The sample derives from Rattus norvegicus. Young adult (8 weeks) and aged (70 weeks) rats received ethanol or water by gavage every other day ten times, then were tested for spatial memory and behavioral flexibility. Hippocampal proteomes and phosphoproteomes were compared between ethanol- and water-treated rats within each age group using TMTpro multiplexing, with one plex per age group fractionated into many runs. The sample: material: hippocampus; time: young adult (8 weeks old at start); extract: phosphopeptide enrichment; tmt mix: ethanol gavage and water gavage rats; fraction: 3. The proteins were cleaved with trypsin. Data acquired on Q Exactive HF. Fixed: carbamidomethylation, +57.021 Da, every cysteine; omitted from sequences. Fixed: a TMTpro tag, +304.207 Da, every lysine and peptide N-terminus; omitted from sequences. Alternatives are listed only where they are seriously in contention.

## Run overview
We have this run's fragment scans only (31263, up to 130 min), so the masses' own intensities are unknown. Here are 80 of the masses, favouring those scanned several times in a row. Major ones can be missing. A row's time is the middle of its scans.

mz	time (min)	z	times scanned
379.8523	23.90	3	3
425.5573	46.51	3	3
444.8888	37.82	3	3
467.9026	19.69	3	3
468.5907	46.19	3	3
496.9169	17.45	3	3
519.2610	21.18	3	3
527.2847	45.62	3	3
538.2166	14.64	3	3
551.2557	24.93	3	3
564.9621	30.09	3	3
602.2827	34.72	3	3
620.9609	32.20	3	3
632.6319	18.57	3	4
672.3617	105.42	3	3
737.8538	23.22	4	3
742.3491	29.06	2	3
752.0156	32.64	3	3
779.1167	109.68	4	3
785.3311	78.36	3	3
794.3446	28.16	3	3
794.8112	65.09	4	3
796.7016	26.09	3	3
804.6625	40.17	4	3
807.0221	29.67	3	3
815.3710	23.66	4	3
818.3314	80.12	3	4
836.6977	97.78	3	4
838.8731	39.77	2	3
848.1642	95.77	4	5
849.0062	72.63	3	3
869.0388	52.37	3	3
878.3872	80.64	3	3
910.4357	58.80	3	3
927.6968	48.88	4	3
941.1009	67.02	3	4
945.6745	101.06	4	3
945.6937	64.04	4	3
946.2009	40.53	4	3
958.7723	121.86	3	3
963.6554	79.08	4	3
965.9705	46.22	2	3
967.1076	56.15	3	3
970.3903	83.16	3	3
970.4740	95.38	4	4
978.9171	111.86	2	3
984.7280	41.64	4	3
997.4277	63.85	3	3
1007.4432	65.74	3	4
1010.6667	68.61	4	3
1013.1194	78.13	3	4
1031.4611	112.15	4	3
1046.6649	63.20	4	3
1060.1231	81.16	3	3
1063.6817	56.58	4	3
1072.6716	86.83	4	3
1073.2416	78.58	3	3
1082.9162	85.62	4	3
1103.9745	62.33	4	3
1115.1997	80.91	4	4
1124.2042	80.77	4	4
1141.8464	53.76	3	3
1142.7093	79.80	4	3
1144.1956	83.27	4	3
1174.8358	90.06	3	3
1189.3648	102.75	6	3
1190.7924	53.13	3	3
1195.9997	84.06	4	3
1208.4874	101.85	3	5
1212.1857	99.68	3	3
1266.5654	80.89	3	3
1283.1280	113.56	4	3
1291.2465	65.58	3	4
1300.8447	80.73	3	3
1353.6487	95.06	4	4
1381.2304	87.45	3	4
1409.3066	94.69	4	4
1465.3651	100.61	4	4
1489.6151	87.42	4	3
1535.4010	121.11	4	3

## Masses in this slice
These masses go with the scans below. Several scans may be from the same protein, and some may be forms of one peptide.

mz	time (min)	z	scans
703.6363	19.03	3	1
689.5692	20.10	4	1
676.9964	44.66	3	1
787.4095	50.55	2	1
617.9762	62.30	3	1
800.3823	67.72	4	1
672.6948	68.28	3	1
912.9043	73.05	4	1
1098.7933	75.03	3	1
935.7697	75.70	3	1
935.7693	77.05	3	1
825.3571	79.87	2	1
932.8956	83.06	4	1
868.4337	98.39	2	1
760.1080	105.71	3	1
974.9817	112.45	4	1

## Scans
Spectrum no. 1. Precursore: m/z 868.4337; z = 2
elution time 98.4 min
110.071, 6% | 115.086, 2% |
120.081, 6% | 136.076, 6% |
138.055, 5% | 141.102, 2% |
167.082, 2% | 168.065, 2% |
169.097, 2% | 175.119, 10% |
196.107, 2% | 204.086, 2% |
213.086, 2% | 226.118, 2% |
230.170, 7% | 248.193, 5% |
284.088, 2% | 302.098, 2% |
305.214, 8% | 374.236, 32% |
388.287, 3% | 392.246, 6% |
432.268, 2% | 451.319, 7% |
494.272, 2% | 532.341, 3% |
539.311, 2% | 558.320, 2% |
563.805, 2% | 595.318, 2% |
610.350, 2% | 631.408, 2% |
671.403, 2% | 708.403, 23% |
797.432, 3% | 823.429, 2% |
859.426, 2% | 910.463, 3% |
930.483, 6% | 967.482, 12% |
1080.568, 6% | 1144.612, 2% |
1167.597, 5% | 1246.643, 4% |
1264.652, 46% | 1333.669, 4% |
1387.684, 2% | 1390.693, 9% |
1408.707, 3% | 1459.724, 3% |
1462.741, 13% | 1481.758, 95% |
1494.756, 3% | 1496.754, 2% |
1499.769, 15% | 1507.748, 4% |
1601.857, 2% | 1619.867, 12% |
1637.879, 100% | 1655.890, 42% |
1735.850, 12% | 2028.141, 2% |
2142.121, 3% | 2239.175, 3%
Fragment assignments: 175.119 = y1 +R, 494.272 = y4 +FAT, 595.318 = y5 +T, 708.403 = y6 +L, 823.429 = y7 +D, 910.463 = y8 +S, 967.482 = y9 +G, 1080.568 = y10 +L, 1167.597 = y11 +S, 1264.652 = y12 +P, 1246.643 = y12-H2O, 558.320 = b3-H3PO4, 671.403 = b4-H3PO4, 930.483 = b7-H3PO4, 1144.612 = b9-H3PO4, 859.426 = prec-H2O++, 1735.850 = prec, 120.081 = immonium F, 305.214 = cleaved tag
Best candidate: S[Phospho]PSLGSDLTFATR
Assignment confidence: 0.99
Source protein: Beta-2-syntrophin (Sntb2, D3ZMX6)

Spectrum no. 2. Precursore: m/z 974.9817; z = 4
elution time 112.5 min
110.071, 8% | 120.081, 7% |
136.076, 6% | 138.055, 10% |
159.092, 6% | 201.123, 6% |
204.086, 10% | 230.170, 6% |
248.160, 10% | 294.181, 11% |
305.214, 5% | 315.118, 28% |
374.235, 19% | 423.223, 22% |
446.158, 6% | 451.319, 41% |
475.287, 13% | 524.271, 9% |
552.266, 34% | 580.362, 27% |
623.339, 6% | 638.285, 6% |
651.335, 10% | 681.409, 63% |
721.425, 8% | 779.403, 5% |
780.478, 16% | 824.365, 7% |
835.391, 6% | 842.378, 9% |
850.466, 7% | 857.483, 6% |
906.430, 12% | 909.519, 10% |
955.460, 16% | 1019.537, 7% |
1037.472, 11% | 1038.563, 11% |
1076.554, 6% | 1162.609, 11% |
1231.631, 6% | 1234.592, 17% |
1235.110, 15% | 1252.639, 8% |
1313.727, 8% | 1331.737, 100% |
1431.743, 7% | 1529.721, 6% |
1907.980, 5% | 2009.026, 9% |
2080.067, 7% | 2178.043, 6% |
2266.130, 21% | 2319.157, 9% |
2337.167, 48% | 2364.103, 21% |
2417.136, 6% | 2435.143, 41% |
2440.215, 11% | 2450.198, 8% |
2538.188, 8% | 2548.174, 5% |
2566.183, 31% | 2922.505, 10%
Fragment assignments: 451.319 = y1 +K, 580.362 = y2 +E, 681.409 = y3 +T, 780.478 = y4 +V, 909.519 = y5 +E, 1038.563 = y6 +E, 1331.737 = y9 +PPV, 842.378 = b4, 955.460 = b5 +I, 1529.721 = b11, 2178.043 = b17, 2364.103 = b19 +GE, 2435.143 = b20 +A, 2566.183 = b21 +M, 1313.727 = y9-H2O, 638.285 = b3-H2O, 824.365 = b4-H2O, 857.483 = b5-H3PO4, 1431.743 = b11-H3PO4, 1907.980 = b15-H3PO4, 2009.026 = b16-H3PO4, 2080.067 = b17-H3PO4, 2266.130 = b19-H3PO4, 2337.167 = b20-H3PO4, 2417.136 = b20-H2O, 2548.174 = b21-H2O, 2538.188 = a21, 201.123 = int IS, 294.181 = int PPV, 423.223 = int PPVE, 552.266 = int PPVEE, 651.335 = int PPVEEV, 110.071 = immonium H, 159.092 = immonium W, 305.214 = cleaved tag
Best candidate: S[Phospho]PSWISASVTEPLEHTAGEAMPPVEEVTEK
Assignment confidence: 0.99
Source protein: A-kinase anchor protein 12 (Akap12, Q5QD51)

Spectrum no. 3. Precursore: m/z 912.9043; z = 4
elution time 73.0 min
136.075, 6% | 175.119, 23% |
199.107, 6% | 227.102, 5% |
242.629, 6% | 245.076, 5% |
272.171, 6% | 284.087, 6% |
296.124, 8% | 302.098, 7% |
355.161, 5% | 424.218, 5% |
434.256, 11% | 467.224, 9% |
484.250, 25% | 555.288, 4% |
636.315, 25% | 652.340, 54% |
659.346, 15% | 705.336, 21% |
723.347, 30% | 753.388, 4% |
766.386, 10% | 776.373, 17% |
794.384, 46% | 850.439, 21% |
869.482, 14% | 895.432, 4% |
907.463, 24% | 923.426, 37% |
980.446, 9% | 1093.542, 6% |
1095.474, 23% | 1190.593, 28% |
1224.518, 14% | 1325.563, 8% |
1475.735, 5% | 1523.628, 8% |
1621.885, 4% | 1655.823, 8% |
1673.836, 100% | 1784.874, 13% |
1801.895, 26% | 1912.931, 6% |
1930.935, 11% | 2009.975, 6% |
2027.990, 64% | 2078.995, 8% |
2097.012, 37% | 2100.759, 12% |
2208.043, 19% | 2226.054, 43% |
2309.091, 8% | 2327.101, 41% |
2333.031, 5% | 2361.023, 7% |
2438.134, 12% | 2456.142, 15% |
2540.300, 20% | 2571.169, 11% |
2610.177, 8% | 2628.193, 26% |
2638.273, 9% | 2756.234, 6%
Fragment assignments: 175.119 = y1 +R, 484.250 = y4 +PPD, 242.629 = y4++, 555.288 = y5 +A, 652.340 = y6 +P, 753.388 = y7 +T, 850.439 = y8 +P, 907.463 = y9 +G, 1093.542 = y10 +W, 1190.593 = y11 +P, 1475.735 = y13 +RE, 1673.836 = y15 +PT, 1801.895 = y16 +Q, 1930.935 = y17 +E, 2027.990 = y18 +P, 434.256 = b1 +E, 636.315 = b3 +SD, 723.347 = b4 +S, 794.384 = b5 +A, 923.426 = b6 +E, 980.446 = b7 +G, 1095.474 = b8 +D, 1224.518 = b9 +E, 1325.563 = b10 +T, 467.224 = y4-NH3, 1655.823 = y15-H2O, 1784.874 = y16-NH3, 1912.931 = y17-H2O, 2009.975 = y18-H2O, 2097.012 = y19-H3PO4, 2226.054 = y20-H3PO4, 2327.101 = y21-H3PO4, 2456.142 = y22-H3PO4, 2571.169 = y23-H3PO4, 2628.193 = y24-H3PO4, 705.336 = b4-H2O, 776.373 = b5-H2O, 1523.628 = b12-H3PO4, 2361.023 = b19-H3PO4, 766.386 = a5, 895.432 = a6, 199.107 = int PT, 227.102 = int PE, 245.076 = int DE, 284.087 = int EGD-H2O, 302.098 = int EGD, 355.161 = int PEQ
Best candidate: ESDSAEGDETES[Phospho]PEQPTREPWGPTPAPPDR
Assignment confidence: 0.99
Source protein: DENN domain containing 1A (Dennd1a, A0ABK0LPF5)

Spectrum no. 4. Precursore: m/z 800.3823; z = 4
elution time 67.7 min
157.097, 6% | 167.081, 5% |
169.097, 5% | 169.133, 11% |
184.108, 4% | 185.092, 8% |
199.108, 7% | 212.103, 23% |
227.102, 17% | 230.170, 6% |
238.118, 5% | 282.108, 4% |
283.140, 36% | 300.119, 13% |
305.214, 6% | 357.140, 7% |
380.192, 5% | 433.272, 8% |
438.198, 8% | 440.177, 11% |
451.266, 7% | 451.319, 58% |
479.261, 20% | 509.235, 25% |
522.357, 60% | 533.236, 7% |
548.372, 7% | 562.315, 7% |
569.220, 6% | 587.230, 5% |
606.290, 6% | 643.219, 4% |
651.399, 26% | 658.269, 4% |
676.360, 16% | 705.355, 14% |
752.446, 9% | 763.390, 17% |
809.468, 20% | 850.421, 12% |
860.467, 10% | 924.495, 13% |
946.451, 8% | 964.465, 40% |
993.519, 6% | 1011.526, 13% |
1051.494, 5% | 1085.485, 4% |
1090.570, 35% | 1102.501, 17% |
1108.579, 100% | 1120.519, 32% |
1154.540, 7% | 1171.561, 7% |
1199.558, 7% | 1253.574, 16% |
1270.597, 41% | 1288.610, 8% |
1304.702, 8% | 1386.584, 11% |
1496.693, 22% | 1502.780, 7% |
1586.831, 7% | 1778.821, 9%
Fragment assignments: 451.319 = y1 +K, 522.357 = y2 +A, 651.399 = y3 +E, 752.446 = y4 +T, 809.468 = y5 +G, 924.495 = y6 +D, 1011.526 = y7 +S, 1108.579 = y8 +P, 1304.702 = y10 +PV, 1586.831 = y13 +PNA, 433.272 = b1 +Q, 562.315 = b2 +E, 676.360 = b3 +N, 763.390 = b4 +S, 850.421 = b5 +S, 964.465 = b6 +N, 1051.494 = b7 +S, 1386.584 = b10 +S[Phospho]PA, 993.519 = y7-H2O, 1090.570 = y8-H2O, 1253.574 = y22-NH3++, 946.451 = b6-H2O, 1120.519 = b8-H3PO4, 1288.610 = b10-H3PO4, 157.097 = int PS-CO, 167.081 = int PS-H2O, 169.097 = int PA, 184.108 = int PN-CO, 185.092 = int PS, 199.108 = int PE-CO, 212.103 = int PN, 227.102 = int PE, 282.108 = int PSD-H2O, 283.140 = int PNA, 300.119 = int PSD, 357.140 = int PSDG, 380.192 = int PNAP, 438.198 = int PEPN, 479.261 = int PNAPV, 509.235 = int PEPNA, 587.230 = int PSDGTE, 606.290 = int PAPEPN, 305.214 = cleaved tag
Best candidate: QENSSNSS[Phospho]PAPEPNAPVPSDGTEAK
Assignment confidence: 0.98
Source protein: B-cell CLL/lymphoma 7 protein family member A (Bcl7a, A0ABK0M5B7)

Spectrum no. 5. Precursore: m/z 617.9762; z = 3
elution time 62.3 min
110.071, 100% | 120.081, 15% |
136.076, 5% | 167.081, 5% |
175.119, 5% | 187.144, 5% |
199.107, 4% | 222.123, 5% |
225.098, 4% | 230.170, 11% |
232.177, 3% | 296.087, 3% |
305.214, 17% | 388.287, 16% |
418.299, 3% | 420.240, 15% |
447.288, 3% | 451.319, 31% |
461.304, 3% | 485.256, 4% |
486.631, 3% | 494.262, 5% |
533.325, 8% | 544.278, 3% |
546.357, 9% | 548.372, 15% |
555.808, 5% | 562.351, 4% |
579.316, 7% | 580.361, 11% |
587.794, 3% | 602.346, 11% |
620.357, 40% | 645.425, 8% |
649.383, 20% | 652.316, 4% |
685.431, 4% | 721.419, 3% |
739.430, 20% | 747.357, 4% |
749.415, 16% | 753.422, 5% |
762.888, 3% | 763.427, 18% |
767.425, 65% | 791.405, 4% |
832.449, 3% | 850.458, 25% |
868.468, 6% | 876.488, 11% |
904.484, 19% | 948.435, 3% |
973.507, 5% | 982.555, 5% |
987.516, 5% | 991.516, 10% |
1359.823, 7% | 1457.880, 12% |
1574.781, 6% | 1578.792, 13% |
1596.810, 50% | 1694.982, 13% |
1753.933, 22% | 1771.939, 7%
Fragment assignments: 451.319 = y1 +K, 580.361 = y2 +E, 747.357 = y3 +S[Phospho], 948.435 = y5 +SN, 420.240 = b1 +D, 533.325 = b2 +L, 620.357 = b3 +S, 767.425 = b4 +F, 904.484 = b5 +H, 991.516 = b6 +S, 562.351 = y2-H2O, 649.383 = y3-H3PO4, 763.427 = y4-H3PO4, 850.458 = y5-H3PO4, 987.516 = y6-H3PO4, 494.262 = y6-H3PO4++, 602.346 = b3-H2O, 749.415 = b4-H2O, 973.507 = b6-H2O, 544.278 = b7-H2O++, 587.794 = b8-H3PO4++, 652.316 = b9-H3PO4++, 739.430 = a4, 876.488 = a5, 225.098 = int HS, 110.071 = immonium H, 120.081 = immonium F, 305.214 = cleaved tag
Best candidate: DLSFHSNS[Phospho]EK
Assignment confidence: 0.99
Source protein: Immunoglobulin-like domain containing receptor 2 (Ildr2, D3ZGJ1)

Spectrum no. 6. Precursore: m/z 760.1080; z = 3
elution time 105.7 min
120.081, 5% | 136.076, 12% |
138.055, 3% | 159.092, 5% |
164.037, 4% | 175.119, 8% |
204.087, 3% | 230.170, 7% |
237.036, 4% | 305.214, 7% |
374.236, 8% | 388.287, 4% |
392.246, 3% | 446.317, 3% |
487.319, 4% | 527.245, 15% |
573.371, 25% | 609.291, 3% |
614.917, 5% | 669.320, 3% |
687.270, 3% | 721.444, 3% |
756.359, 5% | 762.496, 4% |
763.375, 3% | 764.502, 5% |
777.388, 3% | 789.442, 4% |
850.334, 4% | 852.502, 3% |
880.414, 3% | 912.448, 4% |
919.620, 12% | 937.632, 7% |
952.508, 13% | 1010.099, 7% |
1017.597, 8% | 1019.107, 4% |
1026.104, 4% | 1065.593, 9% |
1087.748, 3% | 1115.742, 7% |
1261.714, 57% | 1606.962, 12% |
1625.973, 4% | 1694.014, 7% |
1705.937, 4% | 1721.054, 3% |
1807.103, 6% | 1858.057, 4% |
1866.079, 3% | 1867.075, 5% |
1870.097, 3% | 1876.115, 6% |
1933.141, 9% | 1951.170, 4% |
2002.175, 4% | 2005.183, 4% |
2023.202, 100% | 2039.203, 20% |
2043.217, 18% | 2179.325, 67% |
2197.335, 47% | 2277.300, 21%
Fragment assignments: 175.119 = y1 +R, 573.371 = y5, 789.442 = y7 +TD, 952.508 = y8 +Y, 1065.593 = y9 +L, 1261.714 = y11 +PV, 1694.014 = y12 +K, 1807.103 = y13 +L, 1017.597 = b3 +S[Phospho]LK, 1705.937 = b9, 487.319 = b2-H3PO4, 919.620 = b3-H3PO4, 1115.742 = b5-H3PO4, 614.917 = b6-H3PO4++, 1721.054 = b10-H3PO4, 136.076 = immonium Y, 305.214 = cleaved tag
Best candidate: S[Phospho]LKPVLYTDLVVSR
Assignment confidence: 0.99
Source protein: Pleckstrin and Sec7 domain containing (Psd, A0A8I6GKK2)

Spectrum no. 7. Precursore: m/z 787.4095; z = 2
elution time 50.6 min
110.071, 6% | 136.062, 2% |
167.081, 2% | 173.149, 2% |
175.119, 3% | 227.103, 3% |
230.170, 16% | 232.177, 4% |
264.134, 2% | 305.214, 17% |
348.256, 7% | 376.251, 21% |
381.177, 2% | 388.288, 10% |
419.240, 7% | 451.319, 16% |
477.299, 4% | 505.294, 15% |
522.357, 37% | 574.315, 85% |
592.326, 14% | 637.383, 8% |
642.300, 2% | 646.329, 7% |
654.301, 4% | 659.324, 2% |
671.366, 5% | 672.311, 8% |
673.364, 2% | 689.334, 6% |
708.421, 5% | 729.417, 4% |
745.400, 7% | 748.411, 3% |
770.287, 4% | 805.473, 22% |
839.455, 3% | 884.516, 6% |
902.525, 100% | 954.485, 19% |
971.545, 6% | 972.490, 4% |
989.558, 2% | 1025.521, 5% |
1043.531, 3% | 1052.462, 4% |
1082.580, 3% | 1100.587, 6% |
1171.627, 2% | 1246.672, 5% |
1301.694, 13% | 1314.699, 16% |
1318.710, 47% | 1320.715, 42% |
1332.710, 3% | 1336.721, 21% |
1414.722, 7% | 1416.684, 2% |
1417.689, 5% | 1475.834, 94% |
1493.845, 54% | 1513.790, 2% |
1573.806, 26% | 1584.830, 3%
Fragment assignments: 451.319 = y1 +K, 522.357 = y2 +A, 637.383 = y3 +D, 708.421 = y4 +A, 805.473 = y5 +P, 902.525 = y6 +P, 376.251 = b1 +A, 505.294 = b2 +E, 1052.462 = b7, 884.516 = y6-H2O, 971.545 = y7-H3PO4, 1100.587 = y8-H3PO4, 574.315 = b3-H3PO4, 671.366 = b4-H3PO4, 839.455 = b6-H3PO4, 954.485 = b7-H3PO4, 1025.521 = b8-H3PO4, 348.256 = a1, 477.299 = a2, 1573.806 = prec, 381.177 = int PPAD, 305.214 = cleaved tag
Best candidate: AES[Phospho]PPADAK
Assignment confidence: 0.99
Source protein: Centrosomal protein 170 (Cep170, A0A0G2K315)

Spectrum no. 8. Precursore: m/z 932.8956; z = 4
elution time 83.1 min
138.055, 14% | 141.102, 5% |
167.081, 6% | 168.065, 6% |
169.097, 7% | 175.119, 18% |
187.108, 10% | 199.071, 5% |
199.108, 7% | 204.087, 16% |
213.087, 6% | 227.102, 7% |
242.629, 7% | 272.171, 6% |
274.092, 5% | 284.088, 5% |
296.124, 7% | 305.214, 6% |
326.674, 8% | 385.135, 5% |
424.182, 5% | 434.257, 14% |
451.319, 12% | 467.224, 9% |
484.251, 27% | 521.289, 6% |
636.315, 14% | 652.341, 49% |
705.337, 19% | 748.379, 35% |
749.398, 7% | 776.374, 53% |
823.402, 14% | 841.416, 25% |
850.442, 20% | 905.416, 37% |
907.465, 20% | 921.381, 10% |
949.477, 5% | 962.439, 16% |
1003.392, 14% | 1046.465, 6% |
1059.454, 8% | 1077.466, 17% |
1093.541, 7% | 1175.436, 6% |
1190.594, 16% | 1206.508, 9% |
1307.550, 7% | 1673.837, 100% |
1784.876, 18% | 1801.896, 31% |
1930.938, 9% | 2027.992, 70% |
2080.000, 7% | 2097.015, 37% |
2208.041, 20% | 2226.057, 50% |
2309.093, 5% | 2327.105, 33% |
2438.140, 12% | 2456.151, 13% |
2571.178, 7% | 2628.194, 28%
Relative to scan 3, the neutral mass is about 79.97 Da heavier. Recurring here: that scan's y8, y9, y10, y11, y15, y16, y17 and y18. Shifted by that mass: scan 3's b6 to 1003.392, b8 to 1175.436.
Fragment assignments: 175.119 = y1 +R, 484.251 = y4 +PPD, 242.629 = y4++, 652.341 = y6 +PA, 326.674 = y6++, 850.442 = y8 +PT, 907.465 = y9 +G, 1093.541 = y10 +W, 1190.594 = y11 +P, 1673.837 = y15, 1801.896 = y16 +Q, 1930.938 = y17 +E, 2027.992 = y18 +P, 434.257 = b1 +E, 521.289 = b2 +S, 636.315 = b3 +D, 1003.392 = b6 +S[Phospho]AE, 1175.436 = b8 +GD, 467.224 = y4-NH3, 1784.876 = y16-NH3, 2097.015 = y19-H3PO4, 2226.057 = y20-H3PO4, 2327.105 = y21-H3PO4, 2456.151 = y22-H3PO4, 2571.178 = y23-H3PO4, 2628.194 = y24-H3PO4, 705.337 = b4-H3PO4, 776.374 = b5-H3PO4, 905.416 = b6-H3PO4, 962.439 = b7-H3PO4, 1077.466 = b8-H3PO4, 1206.508 = b9-H3PO4, 1307.550 = b10-H3PO4, 141.102 = int PA-CO, 169.097 = int PA, 199.108 = int PT, 213.087 = int PD, 227.102 = int PE, 305.214 = cleaved tag
Best candidate: ESDS[Phospho]AEGDETES[Phospho]PEQPTREPWGPTPAPPDR
Assignment confidence: 0.99
Source protein: DENN domain containing 1A (Dennd1a, A0ABK0LPF5)

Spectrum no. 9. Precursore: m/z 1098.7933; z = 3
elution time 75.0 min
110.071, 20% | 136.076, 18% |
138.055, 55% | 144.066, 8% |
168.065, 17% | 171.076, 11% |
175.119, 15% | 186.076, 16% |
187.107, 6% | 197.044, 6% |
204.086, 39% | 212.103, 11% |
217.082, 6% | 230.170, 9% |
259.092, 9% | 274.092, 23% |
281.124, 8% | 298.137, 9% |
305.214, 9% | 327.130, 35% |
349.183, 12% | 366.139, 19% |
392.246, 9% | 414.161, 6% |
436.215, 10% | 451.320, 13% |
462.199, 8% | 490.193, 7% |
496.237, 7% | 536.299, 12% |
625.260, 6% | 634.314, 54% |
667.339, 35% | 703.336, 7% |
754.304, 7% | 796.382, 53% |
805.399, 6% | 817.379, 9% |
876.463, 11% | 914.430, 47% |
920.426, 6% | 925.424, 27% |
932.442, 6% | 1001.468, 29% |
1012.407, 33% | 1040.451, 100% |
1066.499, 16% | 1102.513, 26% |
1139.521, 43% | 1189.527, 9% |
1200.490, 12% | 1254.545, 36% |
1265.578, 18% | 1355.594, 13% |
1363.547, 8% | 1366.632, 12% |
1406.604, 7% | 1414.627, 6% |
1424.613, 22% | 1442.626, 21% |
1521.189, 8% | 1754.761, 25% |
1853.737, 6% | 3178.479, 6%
Fragment assignments: 175.119 = y1 +R, 349.183 = y3 +SS, 436.215 = y4 +S, 634.314 = y6 +PT, 1012.407 = y9 +PNS[Phospho], 1200.490 = y11 +TS, 1363.547 = y12 +Y, 392.246 = b1 +S, 536.299 = b3 +GS, 667.339 = b4 +M, 796.382 = b5 +E, 925.424 = b6 +E, 1040.451 = b7 +D, 1139.521 = b8 +V, 1254.545 = b9 +D, 1355.594 = b10 +T, 1442.626 = b11 +S, 703.336 = y7-H3PO4, 817.379 = y8-H3PO4, 914.430 = y9-H3PO4, 1001.468 = y10-H3PO4, 1102.513 = y11-H3PO4, 1265.578 = y12-H3PO4, 1754.761 = y17-H3PO4, 1424.613 = b11-H2O, 1414.627 = a11, 212.103 = int PN, 217.082 = int DT, 259.092 = int EE, 327.130 = int PGGD, 490.193 = int PGGDY, 136.076 = immonium Y, 305.214 = cleaved tag
Best candidate: SGSMEEDVDTSPGGDYYTSPNS[Phospho]PTSSSR
Assignment confidence: 0.99
Source protein: Nuclear factor 1 (Nfic, A0A8I5Y8C6)

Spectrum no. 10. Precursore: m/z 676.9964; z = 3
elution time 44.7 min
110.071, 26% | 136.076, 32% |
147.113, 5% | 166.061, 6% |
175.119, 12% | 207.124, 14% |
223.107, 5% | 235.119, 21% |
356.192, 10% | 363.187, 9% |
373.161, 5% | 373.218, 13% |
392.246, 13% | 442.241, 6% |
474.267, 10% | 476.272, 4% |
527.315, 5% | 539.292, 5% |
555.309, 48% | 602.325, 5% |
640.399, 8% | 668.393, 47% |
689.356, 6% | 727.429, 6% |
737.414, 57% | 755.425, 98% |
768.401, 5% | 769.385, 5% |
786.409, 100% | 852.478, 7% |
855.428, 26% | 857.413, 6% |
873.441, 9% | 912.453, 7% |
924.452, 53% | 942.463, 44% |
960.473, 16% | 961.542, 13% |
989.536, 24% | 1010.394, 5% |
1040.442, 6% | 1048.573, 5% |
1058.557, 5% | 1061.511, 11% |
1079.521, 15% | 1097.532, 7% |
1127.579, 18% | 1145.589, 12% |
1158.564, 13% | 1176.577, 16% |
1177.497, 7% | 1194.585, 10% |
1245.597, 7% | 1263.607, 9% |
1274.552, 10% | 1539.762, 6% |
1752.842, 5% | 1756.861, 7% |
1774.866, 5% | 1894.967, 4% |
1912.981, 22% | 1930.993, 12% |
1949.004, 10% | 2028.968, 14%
Fragment assignments: 175.119 = y1 +R, 373.218 = y3 +PT, 474.267 = y4 +T, 602.325 = y5 +Q, 689.356 = y6 +S, 786.409 = y7 +P, 1040.442 = y9 +SS[Phospho], 1177.497 = y10 +H, 1274.552 = y11 +P, 392.246 = b1 +S, 555.309 = b2 +Y, 668.393 = b3 +I, 755.425 = b4 +S, 852.478 = b5 +P, 989.536 = b6 +H, 356.192 = y3-NH3, 768.401 = y7-H2O, 769.385 = y7-NH3, 855.428 = y8-H3PO4, 942.463 = y9-H3PO4, 1079.521 = y10-H3PO4, 1176.577 = y11-H3PO4, 1263.607 = y12-H3PO4, 1539.762 = y14-H3PO4, 737.414 = b4-H2O, 1058.557 = b7-H2O, 1145.589 = b8-H3PO4, 527.315 = a2, 640.399 = a3, 727.429 = a4, 961.542 = a6, 2028.968 = prec, 207.124 = int PH-CO, 235.119 = int PH, 110.071 = immonium H, 136.076 = immonium Y
Best candidate: SYISPHSS[Phospho]PSQTPTR
Assignment confidence: 0.75
Competing matches: SYISPHS[Phospho]SPSQTPTR - 0.25
Positional isomers that this scan does not fully resolve.
Source protein: Autophagy related 2B (Atg2b, F1MAF8)

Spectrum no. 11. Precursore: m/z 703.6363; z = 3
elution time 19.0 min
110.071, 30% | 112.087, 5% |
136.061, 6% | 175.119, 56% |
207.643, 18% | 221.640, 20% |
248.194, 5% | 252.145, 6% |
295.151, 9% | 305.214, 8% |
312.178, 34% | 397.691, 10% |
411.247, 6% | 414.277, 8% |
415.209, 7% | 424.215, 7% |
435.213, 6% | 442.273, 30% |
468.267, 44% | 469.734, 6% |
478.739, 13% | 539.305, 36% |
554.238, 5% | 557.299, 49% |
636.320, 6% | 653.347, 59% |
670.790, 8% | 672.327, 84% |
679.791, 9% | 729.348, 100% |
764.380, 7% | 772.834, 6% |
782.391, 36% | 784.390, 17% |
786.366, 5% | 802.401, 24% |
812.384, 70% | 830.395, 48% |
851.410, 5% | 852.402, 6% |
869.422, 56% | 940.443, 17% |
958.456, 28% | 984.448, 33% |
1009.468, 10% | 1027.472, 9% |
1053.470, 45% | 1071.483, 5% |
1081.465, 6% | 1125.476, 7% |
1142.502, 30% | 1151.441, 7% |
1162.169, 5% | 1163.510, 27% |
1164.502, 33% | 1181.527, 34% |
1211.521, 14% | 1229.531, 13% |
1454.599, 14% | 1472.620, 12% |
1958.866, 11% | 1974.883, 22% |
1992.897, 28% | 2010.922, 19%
Fragment assignments: 175.119 = y1 +R, 312.178 = y2 +H, 411.247 = y3 +V, 468.267 = y4 +G, 539.305 = y5 +A, 653.347 = y6 +N, 782.391 = y7 +E, 869.422 = y8 +S, 435.213 = y8++, 984.448 = y9 +D, 1151.441 = y10 +S[Phospho], 442.273 = b1 +H, 221.640 = b1++, 557.299 = b2 +D, 672.327 = b3 +D, 729.348 = b4 +G, 830.395 = b5 +T, 958.456 = b6 +Q, 295.151 = y2-NH3, 636.320 = y6-NH3, 764.380 = y7-H2O, 851.410 = y8-H2O, 852.402 = y8-NH3, 1053.470 = y10-H3PO4, 1181.527 = y11-H3PO4, 812.384 = b5-H2O, 940.443 = b6-H2O, 1027.472 = b7-H3PO4, 1142.502 = b8-H3PO4, 1229.531 = b9-H3PO4, 679.791 = b10-H3PO4++, 1472.620 = b11-H3PO4, 414.277 = a1, 802.401 = a5, 110.071 = immonium H, 112.087 = immonium R-NH3, 305.214 = cleaved tag
Best candidate: HDDGTQS[Phospho]DSENAGVHR
Assignment confidence: 0.99
Source protein: Centrosomal protein 170 (Cep170, A0A0G2K315)

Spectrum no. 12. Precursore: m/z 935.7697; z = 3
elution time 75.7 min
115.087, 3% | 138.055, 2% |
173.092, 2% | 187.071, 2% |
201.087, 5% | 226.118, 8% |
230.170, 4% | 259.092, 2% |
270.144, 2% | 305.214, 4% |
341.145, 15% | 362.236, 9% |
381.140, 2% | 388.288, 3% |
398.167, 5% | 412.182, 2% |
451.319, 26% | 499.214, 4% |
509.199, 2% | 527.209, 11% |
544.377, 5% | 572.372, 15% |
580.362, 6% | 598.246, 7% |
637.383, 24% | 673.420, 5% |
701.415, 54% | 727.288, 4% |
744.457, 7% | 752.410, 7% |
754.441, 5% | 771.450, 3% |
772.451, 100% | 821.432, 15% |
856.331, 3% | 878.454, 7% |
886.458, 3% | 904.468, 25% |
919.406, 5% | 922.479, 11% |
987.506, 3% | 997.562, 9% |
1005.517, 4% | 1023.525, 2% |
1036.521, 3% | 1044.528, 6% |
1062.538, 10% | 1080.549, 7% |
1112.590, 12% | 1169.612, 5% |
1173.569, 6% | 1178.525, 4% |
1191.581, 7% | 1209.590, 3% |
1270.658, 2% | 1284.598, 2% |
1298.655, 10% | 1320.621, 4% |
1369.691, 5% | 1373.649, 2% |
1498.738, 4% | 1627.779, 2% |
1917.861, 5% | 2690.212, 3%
Fragment assignments: 451.319 = y1 +K, 580.362 = y2 +E, 637.383 = y3 +G, 752.410 = y4 +D, 919.406 = y5 +S[Phospho], 1178.525 = y8 +GTT, 362.236 = b1 +G, 572.372 = b3 +PL, 701.415 = b4 +E, 772.451 = b5 +A, 997.562 = b7 +PQ, 1112.590 = b8 +D, 1169.612 = b9 +G, 1298.655 = b10 +E, 1369.691 = b11 +A, 1498.738 = b12 +E, 1627.779 = b13 +E, 821.432 = y5-H3PO4, 922.479 = y6-H3PO4, 1023.525 = y7-H3PO4, 1080.549 = y8-H3PO4, 1209.590 = y9-H3PO4, 754.441 = b5-H2O, 544.377 = a3, 673.420 = a4, 744.457 = a5, 1270.658 = a10, 173.092 = int EA-CO, 187.071 = int GE, 201.087 = int EA, 226.118 = int PQ, 259.092 = int EE, 341.145 = int PQD, 398.167 = int PQDG, 412.182 = int APQD, 527.209 = int PQDGE, 598.246 = int PQDGEA, 305.214 = cleaved tag
Best candidate: GPLEAPQDGEAEEGTTS[Phospho]DGEK
Assignment confidence: 0.99
Source protein: A-kinase anchor protein 12 (Akap12, Q5QD51)

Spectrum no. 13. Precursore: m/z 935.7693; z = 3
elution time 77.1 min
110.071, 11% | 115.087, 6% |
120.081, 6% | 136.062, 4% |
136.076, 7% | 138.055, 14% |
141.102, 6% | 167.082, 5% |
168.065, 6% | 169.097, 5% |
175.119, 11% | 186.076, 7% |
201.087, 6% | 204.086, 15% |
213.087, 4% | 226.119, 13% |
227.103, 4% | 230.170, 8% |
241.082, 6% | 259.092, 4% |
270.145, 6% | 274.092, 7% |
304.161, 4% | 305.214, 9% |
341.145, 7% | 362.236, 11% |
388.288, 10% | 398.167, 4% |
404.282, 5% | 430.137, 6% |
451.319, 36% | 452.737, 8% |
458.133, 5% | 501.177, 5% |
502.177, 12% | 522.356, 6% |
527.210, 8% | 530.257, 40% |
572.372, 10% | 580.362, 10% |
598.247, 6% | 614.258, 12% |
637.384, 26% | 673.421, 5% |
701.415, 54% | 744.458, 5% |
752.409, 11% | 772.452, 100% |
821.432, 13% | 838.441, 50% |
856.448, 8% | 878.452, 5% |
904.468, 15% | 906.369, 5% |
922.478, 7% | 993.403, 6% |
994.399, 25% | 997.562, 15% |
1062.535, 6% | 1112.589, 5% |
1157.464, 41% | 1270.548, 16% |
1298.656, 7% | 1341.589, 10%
The same precursor as scan 12. Recurring here: scan 12's b5, b7, b8, b10, y1, y2, y3 and y4.
Fragment assignments: 451.319 = y1 +K, 580.362 = y2 +E, 637.384 = y3 +G, 752.409 = y4 +D, 362.236 = b1 +G, 572.372 = b3 +PL, 701.415 = b4 +E, 772.452 = b5 +A, 997.562 = b7 +PQ, 1112.589 = b8 +D, 1298.656 = b10 +GE, 821.432 = y5-H3PO4, 922.478 = y6-H3PO4, 673.421 = a4, 744.458 = a5, 341.145 = int PQD, 398.167 = int PQDG, 527.210 = int PQDGE, 598.247 = int PQDGEA, 305.214 = cleaved tag
Best candidate: GPLEAPQDGEAEEGTTS[Phospho]DGEK
Assignment confidence: 0.95
Source protein: A-kinase anchor protein 12 (Akap12, Q5QD51)

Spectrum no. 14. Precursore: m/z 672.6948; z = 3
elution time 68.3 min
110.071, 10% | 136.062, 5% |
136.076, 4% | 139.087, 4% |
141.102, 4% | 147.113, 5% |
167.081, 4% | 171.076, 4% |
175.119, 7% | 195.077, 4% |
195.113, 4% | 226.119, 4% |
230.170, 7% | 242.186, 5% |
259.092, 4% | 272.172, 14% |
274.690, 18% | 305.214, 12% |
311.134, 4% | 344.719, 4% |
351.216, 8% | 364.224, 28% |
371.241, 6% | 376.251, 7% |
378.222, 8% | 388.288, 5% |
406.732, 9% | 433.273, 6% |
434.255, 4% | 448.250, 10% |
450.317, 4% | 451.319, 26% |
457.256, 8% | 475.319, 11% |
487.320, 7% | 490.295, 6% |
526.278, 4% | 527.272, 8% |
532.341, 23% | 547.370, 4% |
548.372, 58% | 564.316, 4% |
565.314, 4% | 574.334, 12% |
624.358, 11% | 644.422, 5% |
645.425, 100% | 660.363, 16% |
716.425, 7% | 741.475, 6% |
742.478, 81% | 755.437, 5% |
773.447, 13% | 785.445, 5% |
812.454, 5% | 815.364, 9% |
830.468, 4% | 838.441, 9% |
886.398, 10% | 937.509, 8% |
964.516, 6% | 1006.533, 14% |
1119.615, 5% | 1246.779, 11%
Fragment assignments: 451.319 = y1 +K, 548.372 = y2 +P, 274.690 = y2++, 645.425 = y3 +P, 742.478 = y4 +P, 433.273 = b2 +GA, 490.295 = b3 +G, 660.363 = b5-H3PO4, 773.447 = b6-H3PO4, 830.468 = b7-H3PO4, 195.113 = int PP, 305.214 = cleaved tag
Best candidate: GAGTS[Phospho]LGTSSAPPPK
Assignment confidence: 0.50
Competing matches: GAGT[Phospho]SLGTSSAPPPK - 0.30; GAGTSLGTS[Phospho]SAPPPK - 0.05; GAGTSLGT[Phospho]SSAPPPK - 0.05
Positional isomers that this scan does not fully resolve.
Source protein: 5-hydroxytryptamine receptor 1A (Htr1a, P19327)

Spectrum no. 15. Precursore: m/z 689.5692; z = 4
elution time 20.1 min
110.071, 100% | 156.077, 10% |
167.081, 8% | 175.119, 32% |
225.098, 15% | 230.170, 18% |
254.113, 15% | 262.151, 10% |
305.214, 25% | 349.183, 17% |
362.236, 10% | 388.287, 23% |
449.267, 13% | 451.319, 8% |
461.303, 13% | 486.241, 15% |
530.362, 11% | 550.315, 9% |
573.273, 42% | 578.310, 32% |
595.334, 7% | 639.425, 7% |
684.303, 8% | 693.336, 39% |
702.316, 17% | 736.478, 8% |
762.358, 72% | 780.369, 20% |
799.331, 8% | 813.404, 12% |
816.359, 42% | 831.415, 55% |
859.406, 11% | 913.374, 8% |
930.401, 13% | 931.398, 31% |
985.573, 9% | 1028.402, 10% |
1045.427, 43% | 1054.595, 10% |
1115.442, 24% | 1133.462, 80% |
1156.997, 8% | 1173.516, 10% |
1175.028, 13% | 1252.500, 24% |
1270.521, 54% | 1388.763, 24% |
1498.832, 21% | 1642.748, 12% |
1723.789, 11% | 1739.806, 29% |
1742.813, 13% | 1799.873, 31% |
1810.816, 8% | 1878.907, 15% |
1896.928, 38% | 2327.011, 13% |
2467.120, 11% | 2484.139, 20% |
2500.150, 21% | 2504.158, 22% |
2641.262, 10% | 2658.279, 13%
Fragment assignments: 175.119 = y1 +R, 262.151 = y2 +S, 349.183 = y3 +S, 486.241 = y4 +H, 573.273 = y5 +S, 702.316 = y6 +E, 816.359 = y7 +N, 930.401 = y8 +N, 1045.427 = y9 +N[Deamidated], 362.236 = b1 +G, 449.267 = b2 +S, 578.310 = b3 +E, 693.336 = b4 +D, 780.369 = b5 +S, 684.303 = y6-H2O, 799.331 = y7-NH3, 913.374 = y8-NH3, 1028.402 = y9-NH3, 762.358 = b5-H2O, 859.406 = b6-H2O, 1388.763 = b8-H2O, 550.315 = a3, 225.098 = int SH, 530.362 = int PK, 110.071 = immonium H, 305.214 = cleaved tag
Best candidate: GSEDSPPKHS[Phospho]N[Deamidated]NNESHSSR
Assignment confidence: 0.75
Competing matches: GSEDSPPKHS[Phospho]NN[Deamidated]NESHSSR - 0.15
Source protein: Phosphatidylserine synthase 1 (Ptdss1, Q5PQL5)

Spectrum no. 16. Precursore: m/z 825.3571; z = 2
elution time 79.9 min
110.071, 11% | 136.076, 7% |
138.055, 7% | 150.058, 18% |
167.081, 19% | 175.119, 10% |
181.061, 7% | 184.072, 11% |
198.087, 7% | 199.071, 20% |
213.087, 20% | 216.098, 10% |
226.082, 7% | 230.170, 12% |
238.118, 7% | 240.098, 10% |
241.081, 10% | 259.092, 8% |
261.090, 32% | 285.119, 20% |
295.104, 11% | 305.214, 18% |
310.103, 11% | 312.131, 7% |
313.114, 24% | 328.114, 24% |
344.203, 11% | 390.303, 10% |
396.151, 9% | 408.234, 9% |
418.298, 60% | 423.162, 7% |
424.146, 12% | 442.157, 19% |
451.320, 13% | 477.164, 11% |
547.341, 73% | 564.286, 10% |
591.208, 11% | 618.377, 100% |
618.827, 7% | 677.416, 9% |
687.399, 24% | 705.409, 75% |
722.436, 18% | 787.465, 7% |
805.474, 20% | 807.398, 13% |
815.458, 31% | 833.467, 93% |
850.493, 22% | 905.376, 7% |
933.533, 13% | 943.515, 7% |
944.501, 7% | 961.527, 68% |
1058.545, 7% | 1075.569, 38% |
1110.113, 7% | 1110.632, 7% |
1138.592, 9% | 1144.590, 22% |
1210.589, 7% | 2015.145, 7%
Fragment assignments: 150.058 = y1 +M, 418.298 = b1 +L, 547.341 = b2 +E, 618.377 = b3 +A, 705.409 = b4 +S, 833.467 = b5 +Q, 961.527 = b6 +Q, 1075.569 = b7 +N, 261.090 = y2-H2O, 477.164 = y4-H3PO4, 591.208 = y5-H3PO4, 687.399 = b4-H2O, 815.458 = b5-H2O, 943.515 = b6-H2O, 944.501 = b6-NH3, 1058.545 = b7-NH3, 1144.590 = b8-H3PO4, 390.303 = a1, 677.416 = a4, 805.474 = a5, 933.533 = a6, 198.087 = int SQ-H2O, 216.098 = int SQ, 241.081 = int EE-H2O, 259.092 = int EE, 305.214 = cleaved tag
Best candidate: LEASQQNS[Phospho]EEM
Assignment confidence: 0.99
Source protein: B-cell CLL/lymphoma 7 protein family member A (Bcl7a, A0ABK0M5B7)

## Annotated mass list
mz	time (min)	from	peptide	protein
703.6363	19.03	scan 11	HDDGTQS[Phospho]DSENAGVHR	Cep170
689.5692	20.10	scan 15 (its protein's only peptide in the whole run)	GSEDSPPKHS[Phospho]N[Deamidated]NNESHSSR (uncertain)	Ptdss1 (rests on one peptide)
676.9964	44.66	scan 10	SYISPHSS[Phospho]PSQTPTR (site uncertain)	Atg2b
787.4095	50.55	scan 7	AES[Phospho]PPADAK	Cep170
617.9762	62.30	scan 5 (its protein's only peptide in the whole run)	DLSFHSNS[Phospho]EK	Ildr2 (rests on one peptide)
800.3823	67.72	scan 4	QENSSNSS[Phospho]PAPEPNAPVPSDGTEAK	Bcl7a
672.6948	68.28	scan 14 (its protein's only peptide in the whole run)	GAGTS[Phospho]LGTSSAPPPK (site uncertain)	Htr1a (rests on one peptide)
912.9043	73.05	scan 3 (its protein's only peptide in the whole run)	ESDSAEGDETES[Phospho]PEQPTREPWGPTPAPPDR	Dennd1a (rests on one peptide)
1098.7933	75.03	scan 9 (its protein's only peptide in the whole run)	SGSMEEDVDTSPGGDYYTSPNS[Phospho]PTSSSR	Nfic (rests on one peptide)
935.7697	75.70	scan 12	GPLEAPQDGEAEEGTTS[Phospho]DGEK	Akap12
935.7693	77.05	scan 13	GPLEAPQDGEAEEGTTS[Phospho]DGEK	Akap12
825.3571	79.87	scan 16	LEASQQNS[Phospho]EEM	Bcl7a
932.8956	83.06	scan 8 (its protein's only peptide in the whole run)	ESDS[Phospho]AEGDETES[Phospho]PEQPTREPWGPTPAPPDR	Dennd1a (rests on one peptide)
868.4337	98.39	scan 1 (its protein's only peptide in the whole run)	S[Phospho]PSLGSDLTFATR	Sntb2 (rests on one peptide)
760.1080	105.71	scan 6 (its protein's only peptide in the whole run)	S[Phospho]LKPVLYTDLVVSR	Psd (rests on one peptide)
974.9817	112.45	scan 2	S[Phospho]PSWISASVTEPLEHTAGEAMPPVEEVTEK	Akap12

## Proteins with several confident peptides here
- Scans 2, 12 and 13: 2 peptides of A-kinase anchor protein 12 (Akap12, Q5QD51). These scans cover residues 569-589 and 890-919 of its 1687 residues.
- Scans 4 and 16: 2 peptides of B-cell CLL/lymphoma 7 protein family member A (Bcl7a, A0ABK0M5B7). These scans cover residues 107-131 and 200-210 of its 210 residues.
- Scans 7 and 11: 2 peptides of Centrosomal protein 170 (Cep170, A0A0G2K315). These scans cover residues 372-387 and 468-476 of its 1650 residues.